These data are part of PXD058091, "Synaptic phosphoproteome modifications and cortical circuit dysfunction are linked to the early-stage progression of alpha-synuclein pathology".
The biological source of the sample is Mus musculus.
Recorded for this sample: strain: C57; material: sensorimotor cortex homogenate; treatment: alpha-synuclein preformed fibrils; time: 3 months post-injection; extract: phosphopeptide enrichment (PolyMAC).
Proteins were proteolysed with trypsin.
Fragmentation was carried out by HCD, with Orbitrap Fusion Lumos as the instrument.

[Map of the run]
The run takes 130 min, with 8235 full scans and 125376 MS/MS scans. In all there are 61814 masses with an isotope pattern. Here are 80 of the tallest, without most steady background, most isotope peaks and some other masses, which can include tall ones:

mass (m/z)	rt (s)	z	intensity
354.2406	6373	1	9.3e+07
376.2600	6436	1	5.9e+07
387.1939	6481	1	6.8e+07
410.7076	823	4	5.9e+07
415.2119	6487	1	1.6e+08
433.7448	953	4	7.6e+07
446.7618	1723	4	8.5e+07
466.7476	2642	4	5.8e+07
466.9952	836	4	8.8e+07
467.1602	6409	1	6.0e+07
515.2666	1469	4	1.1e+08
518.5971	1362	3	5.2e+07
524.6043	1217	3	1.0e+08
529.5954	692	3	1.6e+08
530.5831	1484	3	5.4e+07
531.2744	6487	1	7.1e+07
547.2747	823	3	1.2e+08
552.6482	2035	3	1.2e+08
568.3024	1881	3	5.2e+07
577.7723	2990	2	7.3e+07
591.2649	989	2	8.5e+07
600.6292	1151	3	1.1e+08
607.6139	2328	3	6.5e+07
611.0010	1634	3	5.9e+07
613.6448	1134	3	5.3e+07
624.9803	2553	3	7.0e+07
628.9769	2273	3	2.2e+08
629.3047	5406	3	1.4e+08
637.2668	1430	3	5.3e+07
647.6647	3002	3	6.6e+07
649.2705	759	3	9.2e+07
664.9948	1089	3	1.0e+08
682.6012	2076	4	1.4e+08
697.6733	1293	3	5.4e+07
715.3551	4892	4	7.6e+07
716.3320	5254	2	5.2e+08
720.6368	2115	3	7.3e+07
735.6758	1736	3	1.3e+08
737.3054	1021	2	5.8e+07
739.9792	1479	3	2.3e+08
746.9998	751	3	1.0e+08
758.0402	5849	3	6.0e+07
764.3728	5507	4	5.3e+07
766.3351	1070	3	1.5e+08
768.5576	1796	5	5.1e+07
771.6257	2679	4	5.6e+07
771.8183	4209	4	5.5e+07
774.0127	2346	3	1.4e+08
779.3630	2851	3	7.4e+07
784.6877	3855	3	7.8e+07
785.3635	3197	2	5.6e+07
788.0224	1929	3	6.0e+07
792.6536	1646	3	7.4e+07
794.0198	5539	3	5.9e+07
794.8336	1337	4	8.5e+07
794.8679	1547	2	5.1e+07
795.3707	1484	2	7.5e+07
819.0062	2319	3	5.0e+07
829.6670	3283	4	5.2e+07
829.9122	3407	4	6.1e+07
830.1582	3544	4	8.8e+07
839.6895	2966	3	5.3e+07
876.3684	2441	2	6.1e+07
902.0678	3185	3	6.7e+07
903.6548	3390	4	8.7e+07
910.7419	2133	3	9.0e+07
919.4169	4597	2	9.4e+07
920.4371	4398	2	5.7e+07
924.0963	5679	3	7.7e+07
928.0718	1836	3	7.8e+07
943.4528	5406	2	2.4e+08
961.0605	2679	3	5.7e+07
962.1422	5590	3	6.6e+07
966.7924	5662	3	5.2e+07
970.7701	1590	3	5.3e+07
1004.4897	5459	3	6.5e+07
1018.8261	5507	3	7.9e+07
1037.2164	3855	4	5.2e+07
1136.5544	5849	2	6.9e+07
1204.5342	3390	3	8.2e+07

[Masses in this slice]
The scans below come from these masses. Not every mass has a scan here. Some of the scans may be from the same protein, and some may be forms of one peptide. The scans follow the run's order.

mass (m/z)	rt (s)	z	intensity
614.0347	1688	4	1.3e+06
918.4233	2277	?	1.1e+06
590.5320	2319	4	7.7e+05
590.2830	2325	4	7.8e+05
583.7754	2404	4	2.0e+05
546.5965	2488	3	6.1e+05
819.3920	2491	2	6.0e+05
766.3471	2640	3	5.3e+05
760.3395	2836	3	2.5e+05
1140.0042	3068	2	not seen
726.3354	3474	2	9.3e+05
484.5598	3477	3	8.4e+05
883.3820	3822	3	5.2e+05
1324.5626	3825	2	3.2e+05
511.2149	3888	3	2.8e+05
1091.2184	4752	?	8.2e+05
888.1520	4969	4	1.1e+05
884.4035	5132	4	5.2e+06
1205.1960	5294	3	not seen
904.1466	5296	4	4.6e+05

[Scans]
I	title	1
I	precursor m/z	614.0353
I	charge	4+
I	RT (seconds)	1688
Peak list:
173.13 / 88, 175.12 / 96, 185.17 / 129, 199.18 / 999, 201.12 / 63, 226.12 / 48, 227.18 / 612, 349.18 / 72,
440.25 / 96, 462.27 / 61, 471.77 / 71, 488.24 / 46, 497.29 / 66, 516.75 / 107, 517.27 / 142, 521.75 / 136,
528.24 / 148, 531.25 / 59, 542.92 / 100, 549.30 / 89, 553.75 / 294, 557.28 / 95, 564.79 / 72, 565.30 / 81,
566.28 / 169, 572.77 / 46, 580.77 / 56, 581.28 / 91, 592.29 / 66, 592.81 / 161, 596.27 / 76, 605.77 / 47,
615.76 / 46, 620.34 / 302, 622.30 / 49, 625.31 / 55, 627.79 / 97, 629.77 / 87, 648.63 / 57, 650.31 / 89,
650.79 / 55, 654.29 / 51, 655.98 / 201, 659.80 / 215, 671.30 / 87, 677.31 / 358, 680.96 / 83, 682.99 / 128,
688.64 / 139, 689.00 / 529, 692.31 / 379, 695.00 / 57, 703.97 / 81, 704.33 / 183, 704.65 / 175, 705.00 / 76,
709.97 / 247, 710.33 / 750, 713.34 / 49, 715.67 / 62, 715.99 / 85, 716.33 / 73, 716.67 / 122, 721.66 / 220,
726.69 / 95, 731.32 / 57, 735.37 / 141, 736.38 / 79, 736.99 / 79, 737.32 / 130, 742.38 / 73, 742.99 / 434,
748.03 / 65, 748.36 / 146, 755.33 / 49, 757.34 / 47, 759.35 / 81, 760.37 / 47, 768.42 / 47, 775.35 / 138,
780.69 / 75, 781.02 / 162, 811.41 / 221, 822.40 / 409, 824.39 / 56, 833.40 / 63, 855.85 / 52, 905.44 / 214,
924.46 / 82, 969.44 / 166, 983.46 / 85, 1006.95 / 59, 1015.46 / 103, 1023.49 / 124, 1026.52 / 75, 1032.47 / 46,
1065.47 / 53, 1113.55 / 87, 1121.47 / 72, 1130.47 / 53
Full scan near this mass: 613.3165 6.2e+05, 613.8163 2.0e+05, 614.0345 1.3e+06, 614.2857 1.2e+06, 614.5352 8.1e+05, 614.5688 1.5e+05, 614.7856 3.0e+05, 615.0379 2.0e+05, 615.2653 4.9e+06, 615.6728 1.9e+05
Leading candidate: ILVSSSRPQS(ph)PDHM(ox)SDASISSR
ID confidence: 80%
Next best: ILVS(ph)SSRPQSPDHM(ox)SDASISSR, probability 10%; ILVSS(ph)SRPQSPDHM(ox)SDASISSR, probability 5%; ILVSSS(ph)RPQSPDHM(ox)SDASISSR, probability 5%
Peak labels, taking the likeliest candidate:
- 175.12: y(1)
- 199.18: a(2)
- 227.18: b(2)
- 349.18: y(3)
- 462.27: y(4)
- 521.75: y(10)-CH4SO²⁺
- 549.30: y(5)
- 553.75: y(10)²⁺
- 620.34: y(6)
- 627.79: y(12)-CH4SO²⁺
- 650.79: y(12)-H2O²⁺
- 659.80: y(12)²⁺
- 680.96: y(18)³⁺
- 709.97: y(19)³⁺
- 735.37: y(7)
- 742.99: y(20)³⁺
- 780.69: y(21)³⁺
- 781.02: y(21)³⁺ M+1
- 822.40: y(8)
- 855.85: y(15)²⁺
- 905.44: y(9)-CH4SO
- 969.44: y(9)
- 1015.46: y(19)-H3PO4²⁺

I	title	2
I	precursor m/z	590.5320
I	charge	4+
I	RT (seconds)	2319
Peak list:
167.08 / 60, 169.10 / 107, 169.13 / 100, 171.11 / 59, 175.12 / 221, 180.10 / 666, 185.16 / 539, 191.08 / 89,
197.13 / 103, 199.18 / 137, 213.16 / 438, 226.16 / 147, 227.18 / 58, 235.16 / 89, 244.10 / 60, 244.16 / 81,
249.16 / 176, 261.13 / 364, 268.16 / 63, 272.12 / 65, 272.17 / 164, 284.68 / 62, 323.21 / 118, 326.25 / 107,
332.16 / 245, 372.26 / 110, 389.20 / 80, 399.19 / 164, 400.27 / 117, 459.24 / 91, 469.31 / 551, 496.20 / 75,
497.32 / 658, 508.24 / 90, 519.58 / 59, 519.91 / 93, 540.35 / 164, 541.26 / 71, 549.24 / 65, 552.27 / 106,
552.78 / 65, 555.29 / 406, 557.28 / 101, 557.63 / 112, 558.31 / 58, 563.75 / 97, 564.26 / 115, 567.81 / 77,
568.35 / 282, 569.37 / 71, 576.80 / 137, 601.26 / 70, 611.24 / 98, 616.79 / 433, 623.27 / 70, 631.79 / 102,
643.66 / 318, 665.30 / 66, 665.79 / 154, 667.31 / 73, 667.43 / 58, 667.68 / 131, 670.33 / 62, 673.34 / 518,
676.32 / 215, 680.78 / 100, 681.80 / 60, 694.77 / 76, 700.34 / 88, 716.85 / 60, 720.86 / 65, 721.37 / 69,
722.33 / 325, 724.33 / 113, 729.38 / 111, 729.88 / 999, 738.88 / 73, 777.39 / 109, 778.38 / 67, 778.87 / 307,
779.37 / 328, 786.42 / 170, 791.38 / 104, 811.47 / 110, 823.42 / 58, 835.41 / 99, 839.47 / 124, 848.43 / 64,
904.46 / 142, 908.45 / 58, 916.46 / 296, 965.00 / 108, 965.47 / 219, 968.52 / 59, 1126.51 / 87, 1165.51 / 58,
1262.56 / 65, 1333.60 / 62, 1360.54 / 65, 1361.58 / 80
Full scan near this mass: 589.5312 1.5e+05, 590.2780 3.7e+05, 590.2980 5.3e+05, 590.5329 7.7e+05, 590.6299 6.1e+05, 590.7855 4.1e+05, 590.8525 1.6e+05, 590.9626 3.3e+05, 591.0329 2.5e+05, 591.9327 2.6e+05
Leading candidate: IM(ox)APPERDLS(ph)PSEGDVAPPKR isolated at M+1
ID confidence: 90%
Next best: IM(ox)APPERDLSPS(ph)EGDVAPPKR isolated at M+1, probability 5%
Peak labels, taking the likeliest candidate:
- 175.12: y(1)
- 197.13: b(2)-CH4SO
- 249.16: y(4)²⁺
- 261.13: b(2)
- 268.16: b(3)-CH4SO
- 272.12: internal GDV
- 284.68: y(5)²⁺
- 323.21: internal PPK
- 332.16: b(3)
- 400.27: y(3)
- 497.32: y(4)
- 568.35: y(5)
- 576.80: y(11)²⁺
- 667.43: y(6)
- 676.32: y(18)³⁺
- 716.85: y(13)²⁺
- 839.47: y(8)
- 916.46: y(17)-H3PO4²⁺
- 965.00: y(18)-H3PO4²⁺
- 965.47: y(17)²⁺
- 968.52: y(9)

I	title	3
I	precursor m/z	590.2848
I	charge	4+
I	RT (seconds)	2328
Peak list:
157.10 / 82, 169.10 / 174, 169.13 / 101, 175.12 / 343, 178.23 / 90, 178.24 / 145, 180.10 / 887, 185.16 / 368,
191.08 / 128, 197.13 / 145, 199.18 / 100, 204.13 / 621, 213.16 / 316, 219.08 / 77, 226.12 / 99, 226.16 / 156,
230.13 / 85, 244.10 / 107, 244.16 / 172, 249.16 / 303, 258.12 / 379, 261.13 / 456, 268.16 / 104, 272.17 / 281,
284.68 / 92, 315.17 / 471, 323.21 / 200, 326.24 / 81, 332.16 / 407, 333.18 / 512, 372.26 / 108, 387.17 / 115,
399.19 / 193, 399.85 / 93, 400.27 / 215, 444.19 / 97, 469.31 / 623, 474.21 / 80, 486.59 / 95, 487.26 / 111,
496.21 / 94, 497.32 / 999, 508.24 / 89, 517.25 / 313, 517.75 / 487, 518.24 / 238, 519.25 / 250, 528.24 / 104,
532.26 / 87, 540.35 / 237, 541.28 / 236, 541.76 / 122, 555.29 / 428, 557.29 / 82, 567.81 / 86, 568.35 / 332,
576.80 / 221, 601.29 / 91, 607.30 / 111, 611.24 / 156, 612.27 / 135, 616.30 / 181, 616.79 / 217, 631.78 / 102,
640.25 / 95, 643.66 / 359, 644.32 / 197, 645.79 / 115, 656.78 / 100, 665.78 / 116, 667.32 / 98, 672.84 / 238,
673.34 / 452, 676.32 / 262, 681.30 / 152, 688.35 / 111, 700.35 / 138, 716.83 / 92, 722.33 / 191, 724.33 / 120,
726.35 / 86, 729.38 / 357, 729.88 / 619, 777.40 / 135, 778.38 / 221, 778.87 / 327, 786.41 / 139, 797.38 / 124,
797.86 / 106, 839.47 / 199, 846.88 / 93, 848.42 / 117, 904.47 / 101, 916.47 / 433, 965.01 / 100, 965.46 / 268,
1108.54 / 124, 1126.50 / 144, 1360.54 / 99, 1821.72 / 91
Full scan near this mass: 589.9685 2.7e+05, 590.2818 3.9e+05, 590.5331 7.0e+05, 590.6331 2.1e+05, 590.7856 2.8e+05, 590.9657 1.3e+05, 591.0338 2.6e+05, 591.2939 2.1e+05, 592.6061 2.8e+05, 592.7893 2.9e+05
Leading candidate: IM(ox)APPERDLS(ph)PSEGDVAPPKR
ID confidence: 85%
Peak labels:
- 175.12: y(1)
- 197.13: b(2)-CH4SO
- 249.16: y(4)²⁺
- 261.13: b(2)
- 284.68: y(5)²⁺
- 323.21: internal PPK
- 332.16: b(3)
- 400.27: y(3)
- 497.32: y(4)
- 568.35: y(5)
- 576.80: y(11)²⁺
- 676.32: y(18)³⁺
- 839.47: y(8)
- 916.47: y(17)-H3PO4²⁺
- 965.46: y(17)²⁺
- 1108.54: b(10)-H3PO4

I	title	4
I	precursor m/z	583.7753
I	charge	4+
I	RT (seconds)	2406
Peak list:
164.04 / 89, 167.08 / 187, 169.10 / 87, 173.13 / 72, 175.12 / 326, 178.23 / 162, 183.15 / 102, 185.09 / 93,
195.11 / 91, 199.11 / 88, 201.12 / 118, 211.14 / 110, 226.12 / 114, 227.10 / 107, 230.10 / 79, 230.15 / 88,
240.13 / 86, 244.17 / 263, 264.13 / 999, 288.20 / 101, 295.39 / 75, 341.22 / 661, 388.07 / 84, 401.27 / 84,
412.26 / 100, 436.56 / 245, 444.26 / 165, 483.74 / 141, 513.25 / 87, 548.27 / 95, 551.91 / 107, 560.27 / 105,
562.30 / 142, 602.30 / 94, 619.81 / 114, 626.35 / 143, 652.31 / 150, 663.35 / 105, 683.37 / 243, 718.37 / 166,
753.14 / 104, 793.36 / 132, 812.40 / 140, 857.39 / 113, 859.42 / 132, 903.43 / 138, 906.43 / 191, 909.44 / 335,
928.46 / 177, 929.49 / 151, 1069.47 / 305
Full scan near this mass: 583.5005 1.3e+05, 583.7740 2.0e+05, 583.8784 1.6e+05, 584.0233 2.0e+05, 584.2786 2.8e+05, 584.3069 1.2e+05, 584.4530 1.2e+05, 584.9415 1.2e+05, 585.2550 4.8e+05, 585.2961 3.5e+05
Leading candidate: KIMAPPERDMS(ph)PSEGDVAPPK
ID confidence: 80%
Next best: KIMAPPERDMSPS(ph)EGDVAPPK, probability 10%
Peak labels, taking the likeliest candidate:
- 244.17: y(2)
- 341.22: y(3)
- 412.26: y(4)
- 444.26: b(4)
- 619.81: b(11)-H3PO4²⁺
- 626.35: y(6)
- 683.37: y(7)

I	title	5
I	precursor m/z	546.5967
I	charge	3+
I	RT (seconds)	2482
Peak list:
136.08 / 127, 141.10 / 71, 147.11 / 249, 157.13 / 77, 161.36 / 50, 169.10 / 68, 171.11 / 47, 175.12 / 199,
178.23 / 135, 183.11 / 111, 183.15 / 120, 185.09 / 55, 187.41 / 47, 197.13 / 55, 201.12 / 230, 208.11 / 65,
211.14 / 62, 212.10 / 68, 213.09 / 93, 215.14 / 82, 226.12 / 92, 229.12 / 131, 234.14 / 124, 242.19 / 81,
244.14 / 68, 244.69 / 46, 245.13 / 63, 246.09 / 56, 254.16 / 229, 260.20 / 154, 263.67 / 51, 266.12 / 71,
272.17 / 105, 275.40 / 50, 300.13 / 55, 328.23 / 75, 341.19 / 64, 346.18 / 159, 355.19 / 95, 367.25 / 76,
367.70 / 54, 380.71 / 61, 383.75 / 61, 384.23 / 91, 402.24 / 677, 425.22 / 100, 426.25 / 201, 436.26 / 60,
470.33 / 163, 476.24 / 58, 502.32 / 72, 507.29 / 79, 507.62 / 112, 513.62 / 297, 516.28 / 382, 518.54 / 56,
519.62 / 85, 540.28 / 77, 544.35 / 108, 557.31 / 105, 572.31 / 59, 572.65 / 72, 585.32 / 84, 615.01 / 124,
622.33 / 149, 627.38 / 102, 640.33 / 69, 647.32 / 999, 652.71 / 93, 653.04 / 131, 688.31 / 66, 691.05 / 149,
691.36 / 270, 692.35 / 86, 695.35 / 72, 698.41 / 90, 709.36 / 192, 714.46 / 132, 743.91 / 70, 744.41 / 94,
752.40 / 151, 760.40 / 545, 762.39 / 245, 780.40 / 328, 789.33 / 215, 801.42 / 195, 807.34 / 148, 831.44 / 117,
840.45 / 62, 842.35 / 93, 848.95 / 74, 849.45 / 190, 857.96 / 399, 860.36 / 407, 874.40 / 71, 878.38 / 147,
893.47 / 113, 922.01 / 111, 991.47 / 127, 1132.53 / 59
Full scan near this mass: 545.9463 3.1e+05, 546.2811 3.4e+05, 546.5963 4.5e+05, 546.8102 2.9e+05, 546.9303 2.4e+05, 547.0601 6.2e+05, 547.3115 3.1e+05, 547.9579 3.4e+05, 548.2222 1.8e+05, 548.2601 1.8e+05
Leading candidate: RPIS(ph)ADSAIMNPASK
ID confidence: 99%
Peak labels:
- 141.10: internal PA-CO
- 147.11: y(1)
- 169.10: internal PA
- 175.12: b(3)-H2O²⁺
- 183.15: internal PI-CO
- 211.14: internal PI
- 212.10: internal NP
- 234.14: y(2)
- 245.13: internal IM
- 246.09: internal MN
- 254.16: b(2)
- 355.19: b(7)-H3PO4²⁺
- 367.25: b(3)
- 380.71: y(7)²⁺
- 384.23: y(4)-H2O
- 402.24: y(4)
- 436.26: b(4)-H3PO4
- 516.28: y(5)
- 622.33: b(6)-H3PO4
- 647.32: y(6)
- 692.35: y(14)-H3PO4²⁺
- 709.36: b(7)-H3PO4
- 760.40: y(7)
- 780.40: b(8)-H3PO4
- 789.33: b(7)-H2O
- 807.34: b(7)
- 831.44: y(8)
- 860.36: b(8)-H2O
- 878.38: b(8)
- 893.47: b(9)-H3PO4
- 991.47: b(9)

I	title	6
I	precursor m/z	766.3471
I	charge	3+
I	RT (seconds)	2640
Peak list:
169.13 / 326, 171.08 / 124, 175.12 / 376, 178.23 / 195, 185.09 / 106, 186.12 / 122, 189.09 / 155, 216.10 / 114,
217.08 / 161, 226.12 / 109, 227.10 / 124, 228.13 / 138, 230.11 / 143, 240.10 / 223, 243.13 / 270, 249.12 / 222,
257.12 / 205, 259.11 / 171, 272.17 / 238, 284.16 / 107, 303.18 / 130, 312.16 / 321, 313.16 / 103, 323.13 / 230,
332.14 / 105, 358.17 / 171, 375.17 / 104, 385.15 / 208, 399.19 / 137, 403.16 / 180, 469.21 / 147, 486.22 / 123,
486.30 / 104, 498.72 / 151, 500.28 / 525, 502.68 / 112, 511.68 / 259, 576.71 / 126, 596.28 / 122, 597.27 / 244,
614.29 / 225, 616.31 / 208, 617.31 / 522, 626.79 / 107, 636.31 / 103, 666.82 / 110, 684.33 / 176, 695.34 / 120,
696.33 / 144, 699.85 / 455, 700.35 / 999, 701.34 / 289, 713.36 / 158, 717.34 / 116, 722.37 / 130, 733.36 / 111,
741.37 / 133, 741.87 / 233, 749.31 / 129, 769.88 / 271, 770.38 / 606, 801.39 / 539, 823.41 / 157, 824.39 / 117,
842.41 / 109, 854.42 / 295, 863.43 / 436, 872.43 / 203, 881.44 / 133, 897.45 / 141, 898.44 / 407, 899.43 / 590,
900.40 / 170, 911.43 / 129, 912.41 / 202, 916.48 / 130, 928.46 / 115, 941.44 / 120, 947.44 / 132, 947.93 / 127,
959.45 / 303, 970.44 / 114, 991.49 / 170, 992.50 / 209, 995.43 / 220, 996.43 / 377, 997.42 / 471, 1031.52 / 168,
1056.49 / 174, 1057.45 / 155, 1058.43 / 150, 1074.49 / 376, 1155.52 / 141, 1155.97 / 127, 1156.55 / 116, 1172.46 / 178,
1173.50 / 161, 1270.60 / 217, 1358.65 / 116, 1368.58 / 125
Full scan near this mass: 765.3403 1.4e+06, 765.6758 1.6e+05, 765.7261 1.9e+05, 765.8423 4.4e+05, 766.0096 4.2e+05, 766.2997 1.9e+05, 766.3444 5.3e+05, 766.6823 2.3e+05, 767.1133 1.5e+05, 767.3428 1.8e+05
Leading candidate: QQTQQVQSPVDSATMS(ph)PVER isolated at M+1
ID confidence: 98%
Peak labels:
- 175.12: y(1)
- 240.10: b(2)-NH3
- 257.12: b(2)
- 312.16: internal PVD
- 358.17: b(3)
- 399.19: internal SPVD
- 469.21: b(4)-NH3
- 486.22: b(4)
- 500.28: y(4)
- 596.28: b(5)-H2O
- 597.27: b(5)-NH3
- 614.29: b(5)
- 695.34: b(6)-H2O
- 696.33: b(6)-NH3
- 700.35: y(6)-H3PO4
- 713.36: b(6)
- 733.36: prec-H3PO4³⁺
- 801.39: y(7)-H3PO4
- 823.41: b(7)-H2O
- 824.39: b(7)-NH3
- 872.43: y(8)-H3PO4
- 911.43: b(8)-NH3
- 928.46: b(8)
- 959.45: y(9)-H3PO4
- 1057.45: y(9)
- 1074.49: y(10)-H3PO4
- 1172.46: y(10)
- 1270.60: y(12)-H3PO4
- 1368.58: y(12)

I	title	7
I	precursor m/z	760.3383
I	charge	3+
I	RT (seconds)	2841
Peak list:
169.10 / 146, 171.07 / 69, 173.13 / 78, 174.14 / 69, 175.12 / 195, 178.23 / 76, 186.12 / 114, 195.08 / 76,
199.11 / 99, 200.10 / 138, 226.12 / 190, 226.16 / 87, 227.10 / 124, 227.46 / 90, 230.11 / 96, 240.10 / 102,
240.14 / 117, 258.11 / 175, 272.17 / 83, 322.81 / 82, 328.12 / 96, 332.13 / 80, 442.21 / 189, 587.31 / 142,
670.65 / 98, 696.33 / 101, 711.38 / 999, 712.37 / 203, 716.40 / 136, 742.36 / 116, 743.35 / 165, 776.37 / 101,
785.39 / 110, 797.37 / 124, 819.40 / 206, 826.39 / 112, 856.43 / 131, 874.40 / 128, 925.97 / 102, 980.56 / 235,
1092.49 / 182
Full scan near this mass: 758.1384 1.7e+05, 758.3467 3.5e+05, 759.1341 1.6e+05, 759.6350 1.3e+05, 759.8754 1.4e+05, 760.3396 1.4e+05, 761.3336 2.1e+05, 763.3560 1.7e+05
Leading candidate: (pyro)-QQTQQVQS(ph)PVDSATMSPVER
ID confidence: 90%
Peak labels:
- 175.12: y(1)
- 240.10: b(2)
- 587.31: y(5)
- 696.33: b(6)
- 743.35: y(14)-H3PO4²⁺
- 819.40: y(7)
- 1092.49: y(10)

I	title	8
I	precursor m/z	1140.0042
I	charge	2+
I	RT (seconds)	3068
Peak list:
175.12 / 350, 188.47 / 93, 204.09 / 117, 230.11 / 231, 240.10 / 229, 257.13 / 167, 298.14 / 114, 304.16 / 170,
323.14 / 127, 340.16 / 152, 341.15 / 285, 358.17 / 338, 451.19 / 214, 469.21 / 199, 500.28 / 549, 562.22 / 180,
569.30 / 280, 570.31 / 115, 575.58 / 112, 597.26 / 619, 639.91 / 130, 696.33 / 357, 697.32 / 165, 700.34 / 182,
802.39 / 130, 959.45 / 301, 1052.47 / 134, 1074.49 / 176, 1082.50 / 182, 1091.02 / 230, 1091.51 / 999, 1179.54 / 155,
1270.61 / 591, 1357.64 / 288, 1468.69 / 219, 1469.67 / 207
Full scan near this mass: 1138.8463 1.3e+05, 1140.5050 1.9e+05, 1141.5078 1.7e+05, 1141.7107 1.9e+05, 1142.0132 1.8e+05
Same neutral mass as scan 7, at another charge, but 4 min later. A modification may sit on another residue here, which would move the fragments between the two sites. The peaks in common include that scan's b(2), b(6) and y(1).
Leading candidate: (pyro)-QQTQQVQSPVDSATMS(ph)PVER
ID confidence: 98%
Peak labels:
- 175.12: y(1)
- 230.11: internal QT
- 240.10: b(2)
- 257.13: internal QQ
- 304.16: y(2)
- 323.14: b(3)-H2O
- 340.16: internal QTQ-H2O
- 341.15: b(3)
- 358.17: internal QTQ
- 451.19: b(4)-H2O
- 469.21: b(4)
- 500.28: y(4)
- 569.30: y(5)-H3PO4
- 597.26: b(5)
- 696.33: b(6)
- 700.34: y(6)-H3PO4
- 959.45: y(9)-H3PO4
- 1074.49: y(10)-H3PO4
- 1091.02: prec-H3PO4²⁺
- 1270.61: y(12)-H3PO4
- 1357.64: y(13)-H3PO4

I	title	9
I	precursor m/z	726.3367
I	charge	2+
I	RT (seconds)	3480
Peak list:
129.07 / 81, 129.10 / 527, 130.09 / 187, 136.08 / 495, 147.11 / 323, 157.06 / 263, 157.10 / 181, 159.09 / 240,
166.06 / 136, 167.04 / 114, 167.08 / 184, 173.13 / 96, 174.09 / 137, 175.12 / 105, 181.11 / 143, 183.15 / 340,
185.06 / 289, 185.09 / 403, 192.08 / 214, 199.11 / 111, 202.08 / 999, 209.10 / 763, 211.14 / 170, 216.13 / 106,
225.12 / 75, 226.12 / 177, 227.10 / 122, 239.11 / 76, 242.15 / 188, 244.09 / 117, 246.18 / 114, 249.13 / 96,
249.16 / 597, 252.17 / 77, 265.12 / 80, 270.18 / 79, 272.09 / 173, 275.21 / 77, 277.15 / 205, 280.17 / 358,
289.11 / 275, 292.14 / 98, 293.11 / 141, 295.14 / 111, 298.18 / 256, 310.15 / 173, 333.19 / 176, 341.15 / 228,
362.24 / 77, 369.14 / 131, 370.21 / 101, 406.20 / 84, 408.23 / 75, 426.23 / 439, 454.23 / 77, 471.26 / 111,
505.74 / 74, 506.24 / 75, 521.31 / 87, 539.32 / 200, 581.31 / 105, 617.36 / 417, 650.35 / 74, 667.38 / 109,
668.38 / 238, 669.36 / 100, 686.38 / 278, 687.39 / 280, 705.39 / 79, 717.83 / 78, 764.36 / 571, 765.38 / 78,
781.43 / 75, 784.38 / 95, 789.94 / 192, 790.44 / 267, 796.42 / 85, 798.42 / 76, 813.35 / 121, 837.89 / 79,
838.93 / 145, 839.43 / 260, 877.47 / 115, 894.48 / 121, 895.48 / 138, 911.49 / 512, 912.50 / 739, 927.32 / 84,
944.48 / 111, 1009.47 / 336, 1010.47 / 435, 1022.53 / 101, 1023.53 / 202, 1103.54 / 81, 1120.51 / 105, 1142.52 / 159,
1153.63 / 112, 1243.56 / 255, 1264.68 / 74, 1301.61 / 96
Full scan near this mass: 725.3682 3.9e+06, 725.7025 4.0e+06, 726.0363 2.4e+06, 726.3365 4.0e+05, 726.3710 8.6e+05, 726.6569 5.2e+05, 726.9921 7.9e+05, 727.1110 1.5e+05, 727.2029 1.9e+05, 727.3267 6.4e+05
Leading candidate: AHTMTDDVTFWK
ID confidence: 90%
Peak labels:
- 129.10: y(1)-H2O
- 130.09: y(1)-NH3
- 147.11: y(1)
- 159.09: immonium W
- 181.11: a(2)
- 209.10: b(2)
- 292.14: b(3)-H2O
- 310.15: b(3)
- 333.19: y(2)
- 506.24: y(8)²⁺
- 1142.52: y(9)
- 1243.56: y(10)

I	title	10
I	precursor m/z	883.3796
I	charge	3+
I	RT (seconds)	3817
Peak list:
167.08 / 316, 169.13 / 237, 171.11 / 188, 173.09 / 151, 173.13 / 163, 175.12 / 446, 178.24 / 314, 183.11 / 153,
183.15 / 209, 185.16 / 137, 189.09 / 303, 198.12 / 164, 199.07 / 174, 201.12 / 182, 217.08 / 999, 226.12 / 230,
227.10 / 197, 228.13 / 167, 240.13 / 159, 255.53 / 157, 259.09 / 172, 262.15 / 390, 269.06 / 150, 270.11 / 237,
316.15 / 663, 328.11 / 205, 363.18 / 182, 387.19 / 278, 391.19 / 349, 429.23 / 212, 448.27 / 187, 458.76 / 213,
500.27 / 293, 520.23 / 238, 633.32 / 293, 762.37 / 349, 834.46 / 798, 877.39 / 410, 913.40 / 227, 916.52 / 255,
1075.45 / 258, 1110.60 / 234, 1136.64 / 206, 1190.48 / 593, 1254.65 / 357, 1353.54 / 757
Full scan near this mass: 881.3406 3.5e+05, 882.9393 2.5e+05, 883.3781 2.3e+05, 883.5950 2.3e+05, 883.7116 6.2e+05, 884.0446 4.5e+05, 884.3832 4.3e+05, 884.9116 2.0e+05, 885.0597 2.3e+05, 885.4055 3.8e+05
Leading candidate: SEVIAVEESGPVYDS(ph)EDELEESR
ID confidence: 99%
Peak labels:
- 171.11: internal AV
- 175.12: y(1)
- 189.09: a(2)
- 199.07: b(2)-H2O
- 217.08: b(2)
- 259.09: internal EE
- 262.15: y(2)
- 316.15: b(3)
- 391.19: y(3)
- 429.23: b(4)
- 500.27: b(5)
- 520.23: y(4)
- 633.32: y(5)
- 762.37: y(6)
- 877.39: y(7)
- 1075.45: y(9)-H3PO4
- 1190.48: y(10)-H3PO4
- 1353.54: y(11)-H3PO4

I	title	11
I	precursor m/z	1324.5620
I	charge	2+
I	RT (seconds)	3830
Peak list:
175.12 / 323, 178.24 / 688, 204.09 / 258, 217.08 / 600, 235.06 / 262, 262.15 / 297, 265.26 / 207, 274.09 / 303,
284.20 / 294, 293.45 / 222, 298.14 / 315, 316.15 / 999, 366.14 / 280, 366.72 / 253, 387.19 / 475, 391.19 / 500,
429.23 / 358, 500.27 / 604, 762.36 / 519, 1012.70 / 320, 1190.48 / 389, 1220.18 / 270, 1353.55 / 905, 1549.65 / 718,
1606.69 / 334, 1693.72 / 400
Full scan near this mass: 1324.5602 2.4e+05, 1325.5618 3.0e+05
The same neutral mass as scan 10, at another charge and at about the same time. Recurring here: scan 10's b(2), b(3), b(4), b(5), y(1), y(2), y(3) and y(6).
Leading candidate: SEVIAVEESGPVYDS(ph)EDELEESR
ID confidence: 99%
Peak labels:
- 175.12: y(1)
- 217.08: b(2)
- 262.15: y(2)
- 284.20: internal VIA
- 298.14: b(3)-H2O
- 316.15: b(3)
- 391.19: y(3)
- 429.23: b(4)
- 500.27: b(5)
- 762.36: y(6)
- 1190.48: y(10)-H3PO4
- 1353.55: y(11)-H3PO4
- 1549.65: y(13)-H3PO4
- 1606.69: y(14)-H3PO4
- 1693.72: y(15)-H3PO4

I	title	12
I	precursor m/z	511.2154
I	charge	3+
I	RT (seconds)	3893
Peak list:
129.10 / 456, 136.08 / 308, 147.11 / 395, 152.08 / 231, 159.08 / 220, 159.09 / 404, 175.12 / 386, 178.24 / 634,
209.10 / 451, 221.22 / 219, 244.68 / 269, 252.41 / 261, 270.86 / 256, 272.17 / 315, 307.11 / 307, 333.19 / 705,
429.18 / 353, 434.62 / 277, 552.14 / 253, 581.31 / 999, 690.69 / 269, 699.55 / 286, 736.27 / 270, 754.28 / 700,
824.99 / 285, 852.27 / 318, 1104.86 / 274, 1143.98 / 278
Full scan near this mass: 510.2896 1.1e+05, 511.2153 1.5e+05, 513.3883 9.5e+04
Against scan 9, this peptide measures about 79.97 Da heavier. Shared peaks include scan 9's b(2), y(1) and y(2).
Leading candidate: AHTMT(ph)DDVTFWK
ID confidence: 50%
Next best: AHT(ph)MTDDVTFWK, probability 40%
Peak labels, taking the likeliest candidate:
- 129.10: y(1)-H2O
- 147.11: y(1)
- 159.09: immonium W
- 209.10: b(2)
- 333.19: y(2)
- 581.31: y(4)
- 754.28: b(7)-H3PO4
- 852.27: b(7)

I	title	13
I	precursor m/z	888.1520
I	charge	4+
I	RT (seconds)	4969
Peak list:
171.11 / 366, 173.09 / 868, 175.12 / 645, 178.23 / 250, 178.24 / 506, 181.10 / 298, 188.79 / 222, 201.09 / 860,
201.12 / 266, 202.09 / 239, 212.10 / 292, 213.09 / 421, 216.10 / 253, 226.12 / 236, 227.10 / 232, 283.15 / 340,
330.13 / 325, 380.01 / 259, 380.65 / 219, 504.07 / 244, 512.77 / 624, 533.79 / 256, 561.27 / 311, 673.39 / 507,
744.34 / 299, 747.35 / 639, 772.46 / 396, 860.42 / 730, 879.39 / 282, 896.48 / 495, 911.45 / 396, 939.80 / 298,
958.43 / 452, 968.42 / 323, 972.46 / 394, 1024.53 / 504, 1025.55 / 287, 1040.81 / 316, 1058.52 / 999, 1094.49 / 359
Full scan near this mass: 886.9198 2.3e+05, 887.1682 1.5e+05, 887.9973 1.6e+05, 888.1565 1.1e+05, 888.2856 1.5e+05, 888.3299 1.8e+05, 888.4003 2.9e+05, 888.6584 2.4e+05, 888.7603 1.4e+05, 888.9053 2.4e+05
Leading candidate: AEETGM(ox)SSEDDGLPRS(ph)PPEMSLLHDVGPGTTIK
ID confidence: 30%
Next best: AEETGM(ox)S(ph)SEDDGLPRSPPEMSLLHDVGPGTTIK, probability 10%; AEETGM(ox)SS(ph)EDDGLPRSPPEMSLLHDVGPGTTIK, probability 10%
Peak labels, taking the likeliest candidate:
- 173.09: a(2)
- 201.09: b(2)
- 212.10: internal GPG
- 330.13: b(3)
- 512.77: y(10)²⁺
- 673.39: y(7)
- 772.46: y(8)
- 896.48: y(17)²⁺
- 972.46: y(27)³⁺
- 1024.53: y(10)

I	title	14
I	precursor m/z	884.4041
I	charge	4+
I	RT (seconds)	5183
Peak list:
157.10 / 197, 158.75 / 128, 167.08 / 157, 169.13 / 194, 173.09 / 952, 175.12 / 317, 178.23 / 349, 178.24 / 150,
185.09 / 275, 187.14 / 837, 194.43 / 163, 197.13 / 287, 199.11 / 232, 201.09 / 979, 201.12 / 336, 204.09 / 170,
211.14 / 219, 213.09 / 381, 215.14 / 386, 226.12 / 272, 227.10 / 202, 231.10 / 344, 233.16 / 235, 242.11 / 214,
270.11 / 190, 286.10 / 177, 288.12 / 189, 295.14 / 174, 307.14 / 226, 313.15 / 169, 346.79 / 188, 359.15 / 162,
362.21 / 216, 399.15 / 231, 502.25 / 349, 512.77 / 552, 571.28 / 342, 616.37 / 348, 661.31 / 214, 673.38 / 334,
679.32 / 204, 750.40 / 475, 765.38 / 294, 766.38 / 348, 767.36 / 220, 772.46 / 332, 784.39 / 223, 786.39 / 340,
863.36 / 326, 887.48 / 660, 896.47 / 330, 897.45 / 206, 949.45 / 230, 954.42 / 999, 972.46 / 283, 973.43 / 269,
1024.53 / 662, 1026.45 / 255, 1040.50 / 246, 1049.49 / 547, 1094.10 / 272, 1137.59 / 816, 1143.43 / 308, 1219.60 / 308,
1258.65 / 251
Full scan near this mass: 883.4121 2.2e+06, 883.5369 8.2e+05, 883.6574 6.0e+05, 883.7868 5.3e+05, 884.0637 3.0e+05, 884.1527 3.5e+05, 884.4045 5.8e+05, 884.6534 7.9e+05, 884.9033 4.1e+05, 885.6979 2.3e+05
Leading candidate: AEETGMSSEDDGLPRS(ph)PPEMSLLHDVGPGTTIK isolated at M+1
ID confidence: 40%
Next best: AEETGMS(ph)SEDDGLPRSPPEMSLLHDVGPGTTIK isolated at M+1, probability 15%; AEET(ph)GMSSEDDGLPRSPPEMSLLHDVGPGTTIK isolated at M+1, probability 15%; AEETGMSS(ph)EDDGLPRSPPEMSLLHDVGPGTTIK isolated at M+1, probability 15%
Peak labels, taking the likeliest candidate:
- 173.09: a(2)
- 201.09: b(2)
- 270.11: internal ETG-H2O
- 288.12: internal ETG
- 313.15: internal GPGT
- 512.77: y(10)²⁺
- 616.37: y(6)
- 673.38: y(7)
- 772.46: y(8)
- 887.48: y(9)
- 896.47: y(17)²⁺
- 954.42: b(26)³⁺
- 972.46: y(27)³⁺
- 1024.53: y(10)
- 1049.49: y(19)-NH3²⁺

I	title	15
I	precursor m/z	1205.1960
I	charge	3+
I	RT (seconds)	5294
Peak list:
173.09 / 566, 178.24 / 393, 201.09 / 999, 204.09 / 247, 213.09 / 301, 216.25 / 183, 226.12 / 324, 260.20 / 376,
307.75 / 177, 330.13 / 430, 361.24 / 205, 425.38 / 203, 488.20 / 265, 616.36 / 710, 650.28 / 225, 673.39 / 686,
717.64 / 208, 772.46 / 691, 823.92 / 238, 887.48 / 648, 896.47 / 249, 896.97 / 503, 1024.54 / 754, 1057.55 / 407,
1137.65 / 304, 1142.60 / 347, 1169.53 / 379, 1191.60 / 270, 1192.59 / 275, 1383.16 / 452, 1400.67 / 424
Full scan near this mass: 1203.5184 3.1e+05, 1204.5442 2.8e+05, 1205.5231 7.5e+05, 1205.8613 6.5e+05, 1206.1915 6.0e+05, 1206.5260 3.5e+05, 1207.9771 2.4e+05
Leading candidate: AEETGMSS(ph)EDDGLPRS(ph)PPEMSLLHDVGPGTTIK
ID confidence: 45%
Next best: AEETGMS(ph)SEDDGLPRS(ph)PPEMSLLHDVGPGTTIK, probability 40%
Peak labels, taking the likeliest candidate:
- 173.09: a(2)
- 201.09: b(2)
- 260.20: y(2)
- 330.13: b(3)
- 361.24: y(3)
- 488.20: b(5)
- 616.36: y(6)
- 673.39: y(7)
- 772.46: y(8)
- 887.48: y(9)
- 896.47: y(17)²⁺
- 896.97: y(17)²⁺ M+1
- 1024.54: y(10)
- 1057.55: y(20)-H3PO4²⁺
- 1142.60: y(22)-H3PO4²⁺
- 1191.60: y(22)²⁺

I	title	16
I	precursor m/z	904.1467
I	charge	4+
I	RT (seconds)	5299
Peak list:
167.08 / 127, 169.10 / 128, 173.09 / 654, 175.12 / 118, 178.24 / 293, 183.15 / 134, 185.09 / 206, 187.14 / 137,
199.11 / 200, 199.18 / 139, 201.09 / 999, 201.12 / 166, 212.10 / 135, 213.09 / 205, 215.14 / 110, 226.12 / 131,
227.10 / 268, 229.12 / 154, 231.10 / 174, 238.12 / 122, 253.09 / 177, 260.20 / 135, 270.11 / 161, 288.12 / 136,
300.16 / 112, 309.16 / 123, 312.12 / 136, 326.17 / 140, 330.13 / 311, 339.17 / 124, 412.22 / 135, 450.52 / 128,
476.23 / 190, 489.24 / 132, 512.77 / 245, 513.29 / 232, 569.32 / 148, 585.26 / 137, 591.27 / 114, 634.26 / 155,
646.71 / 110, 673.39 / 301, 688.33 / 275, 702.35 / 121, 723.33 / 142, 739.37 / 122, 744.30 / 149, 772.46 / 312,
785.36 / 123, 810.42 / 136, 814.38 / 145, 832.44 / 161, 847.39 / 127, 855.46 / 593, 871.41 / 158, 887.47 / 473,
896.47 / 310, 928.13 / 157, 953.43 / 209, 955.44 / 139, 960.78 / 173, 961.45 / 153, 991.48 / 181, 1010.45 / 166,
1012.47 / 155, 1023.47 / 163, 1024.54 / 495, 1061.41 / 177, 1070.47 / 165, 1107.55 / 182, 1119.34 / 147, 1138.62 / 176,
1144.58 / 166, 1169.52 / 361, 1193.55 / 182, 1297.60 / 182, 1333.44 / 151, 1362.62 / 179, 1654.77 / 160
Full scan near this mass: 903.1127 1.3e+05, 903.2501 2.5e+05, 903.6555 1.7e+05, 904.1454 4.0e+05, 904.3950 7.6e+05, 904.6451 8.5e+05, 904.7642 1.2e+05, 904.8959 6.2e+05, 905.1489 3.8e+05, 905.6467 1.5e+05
Leading candidate: AEETGMS(ph)SEDDGLPRS(ph)PPEMSLLHDVGPGTTIK
ID confidence: 35%
Next best: AEETGMSS(ph)EDDGLPRS(ph)PPEMSLLHDVGPGTTIK, probability 30%; AEETGMS(ph)S(ph)EDDGLPRSPPEMSLLHDVGPGTTIK, probability 10%; AEET(ph)GMSSEDDGLPRS(ph)PPEMSLLHDVGPGTTIK, probability 5%
Peak labels, taking the likeliest candidate:
- 173.09: a(2)
- 201.09: b(2)
- 212.10: internal GPG
- 260.20: y(2)
- 270.11: internal ETG-H2O
- 288.12: internal ETG
- 312.12: b(3)-H2O
- 330.13: b(3)
- 512.77: y(10)²⁺
- 569.32: y(11)²⁺
- 673.39: y(7)
- 744.30: internal PRS(ph)PPE
- 772.46: y(8)
- 871.41: y(24)³⁺
- 887.47: y(9)
- 896.47: y(17)²⁺
- 1024.54: y(10)
- 1297.60: y(24)-H2O²⁺
- 1362.62: y(25)-NH3²⁺

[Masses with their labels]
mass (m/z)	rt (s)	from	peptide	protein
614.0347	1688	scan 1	ILVSSSRPQS(ph)PDHM(ox)SDASISSR (site uncertain)	Cracdl
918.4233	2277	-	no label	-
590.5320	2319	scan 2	IM(ox)APPERDLS(ph)PSEGDVAPPKR isolated at M+1 (site uncertain)	Cracdl
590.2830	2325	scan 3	IM(ox)APPERDLS(ph)PSEGDVAPPKR	Cracdl
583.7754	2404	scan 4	KIMAPPERDMS(ph)PSEGDVAPPK (site uncertain)	Cracdl
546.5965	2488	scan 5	RPIS(ph)ADSAIMNPASK	Cltc
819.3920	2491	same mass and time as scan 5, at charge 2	RPIS(ph)ADSAIMNPASK	Cltc
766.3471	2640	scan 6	QQTQQVQSPVDSATMS(ph)PVER isolated at M+1	Rasal2
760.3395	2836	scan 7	(pyro)-QQTQQVQS(ph)PVDSATMSPVER	Rasal2
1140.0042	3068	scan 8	(pyro)-QQTQQVQSPVDSATMS(ph)PVER	Rasal2
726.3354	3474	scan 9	AHTMTDDVTFWK	Cltc
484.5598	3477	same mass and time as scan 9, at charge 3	AHTMTDDVTFWK	Cltc
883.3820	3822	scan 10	SEVIAVEESGPVYDS(ph)EDELEESR	Cracdl
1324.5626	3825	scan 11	SEVIAVEESGPVYDS(ph)EDELEESR	Cracdl
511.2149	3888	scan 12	AHTMT(ph)DDVTFWK (site uncertain)	Cltc
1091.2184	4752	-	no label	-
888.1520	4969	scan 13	AEETGM(ox)SSEDDGLPRS(ph)PPEMSLLHDVGPGTTIK (only a guess)	Cracdl, if the peptide is right
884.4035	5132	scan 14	AEETGMSSEDDGLPRS(ph)PPEMSLLHDVGPGTTIK isolated at M+1 (site uncertain)	Cracdl
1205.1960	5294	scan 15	AEETGMSS(ph)EDDGLPRS(ph)PPEMSLLHDVGPGTTIK (only a guess)	Cracdl, if the peptide is right
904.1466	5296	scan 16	AEETGMS(ph)SEDDGLPRS(ph)PPEMSLLHDVGPGTTIK (only a guess)	Cracdl, if the peptide is right

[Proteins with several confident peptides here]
- Scans 1, 2, 3, 4, 10, 11 and 14: 5 peptides of Capping protein inhibiting regulator of actin like (Cracdl, E9Q3M9). These scans cover residues 61-83, 147-201, 560-580 and 603-623 of its 1175 residues. Scans 13, 15 and 16 may belong here too.
- Scans 5, 9 and 12: 2 peptides of Clathrin heavy chain 1 (Cltc, Q68FD5). These scans cover residues 64-78 and 101-112 of its 1675 residues.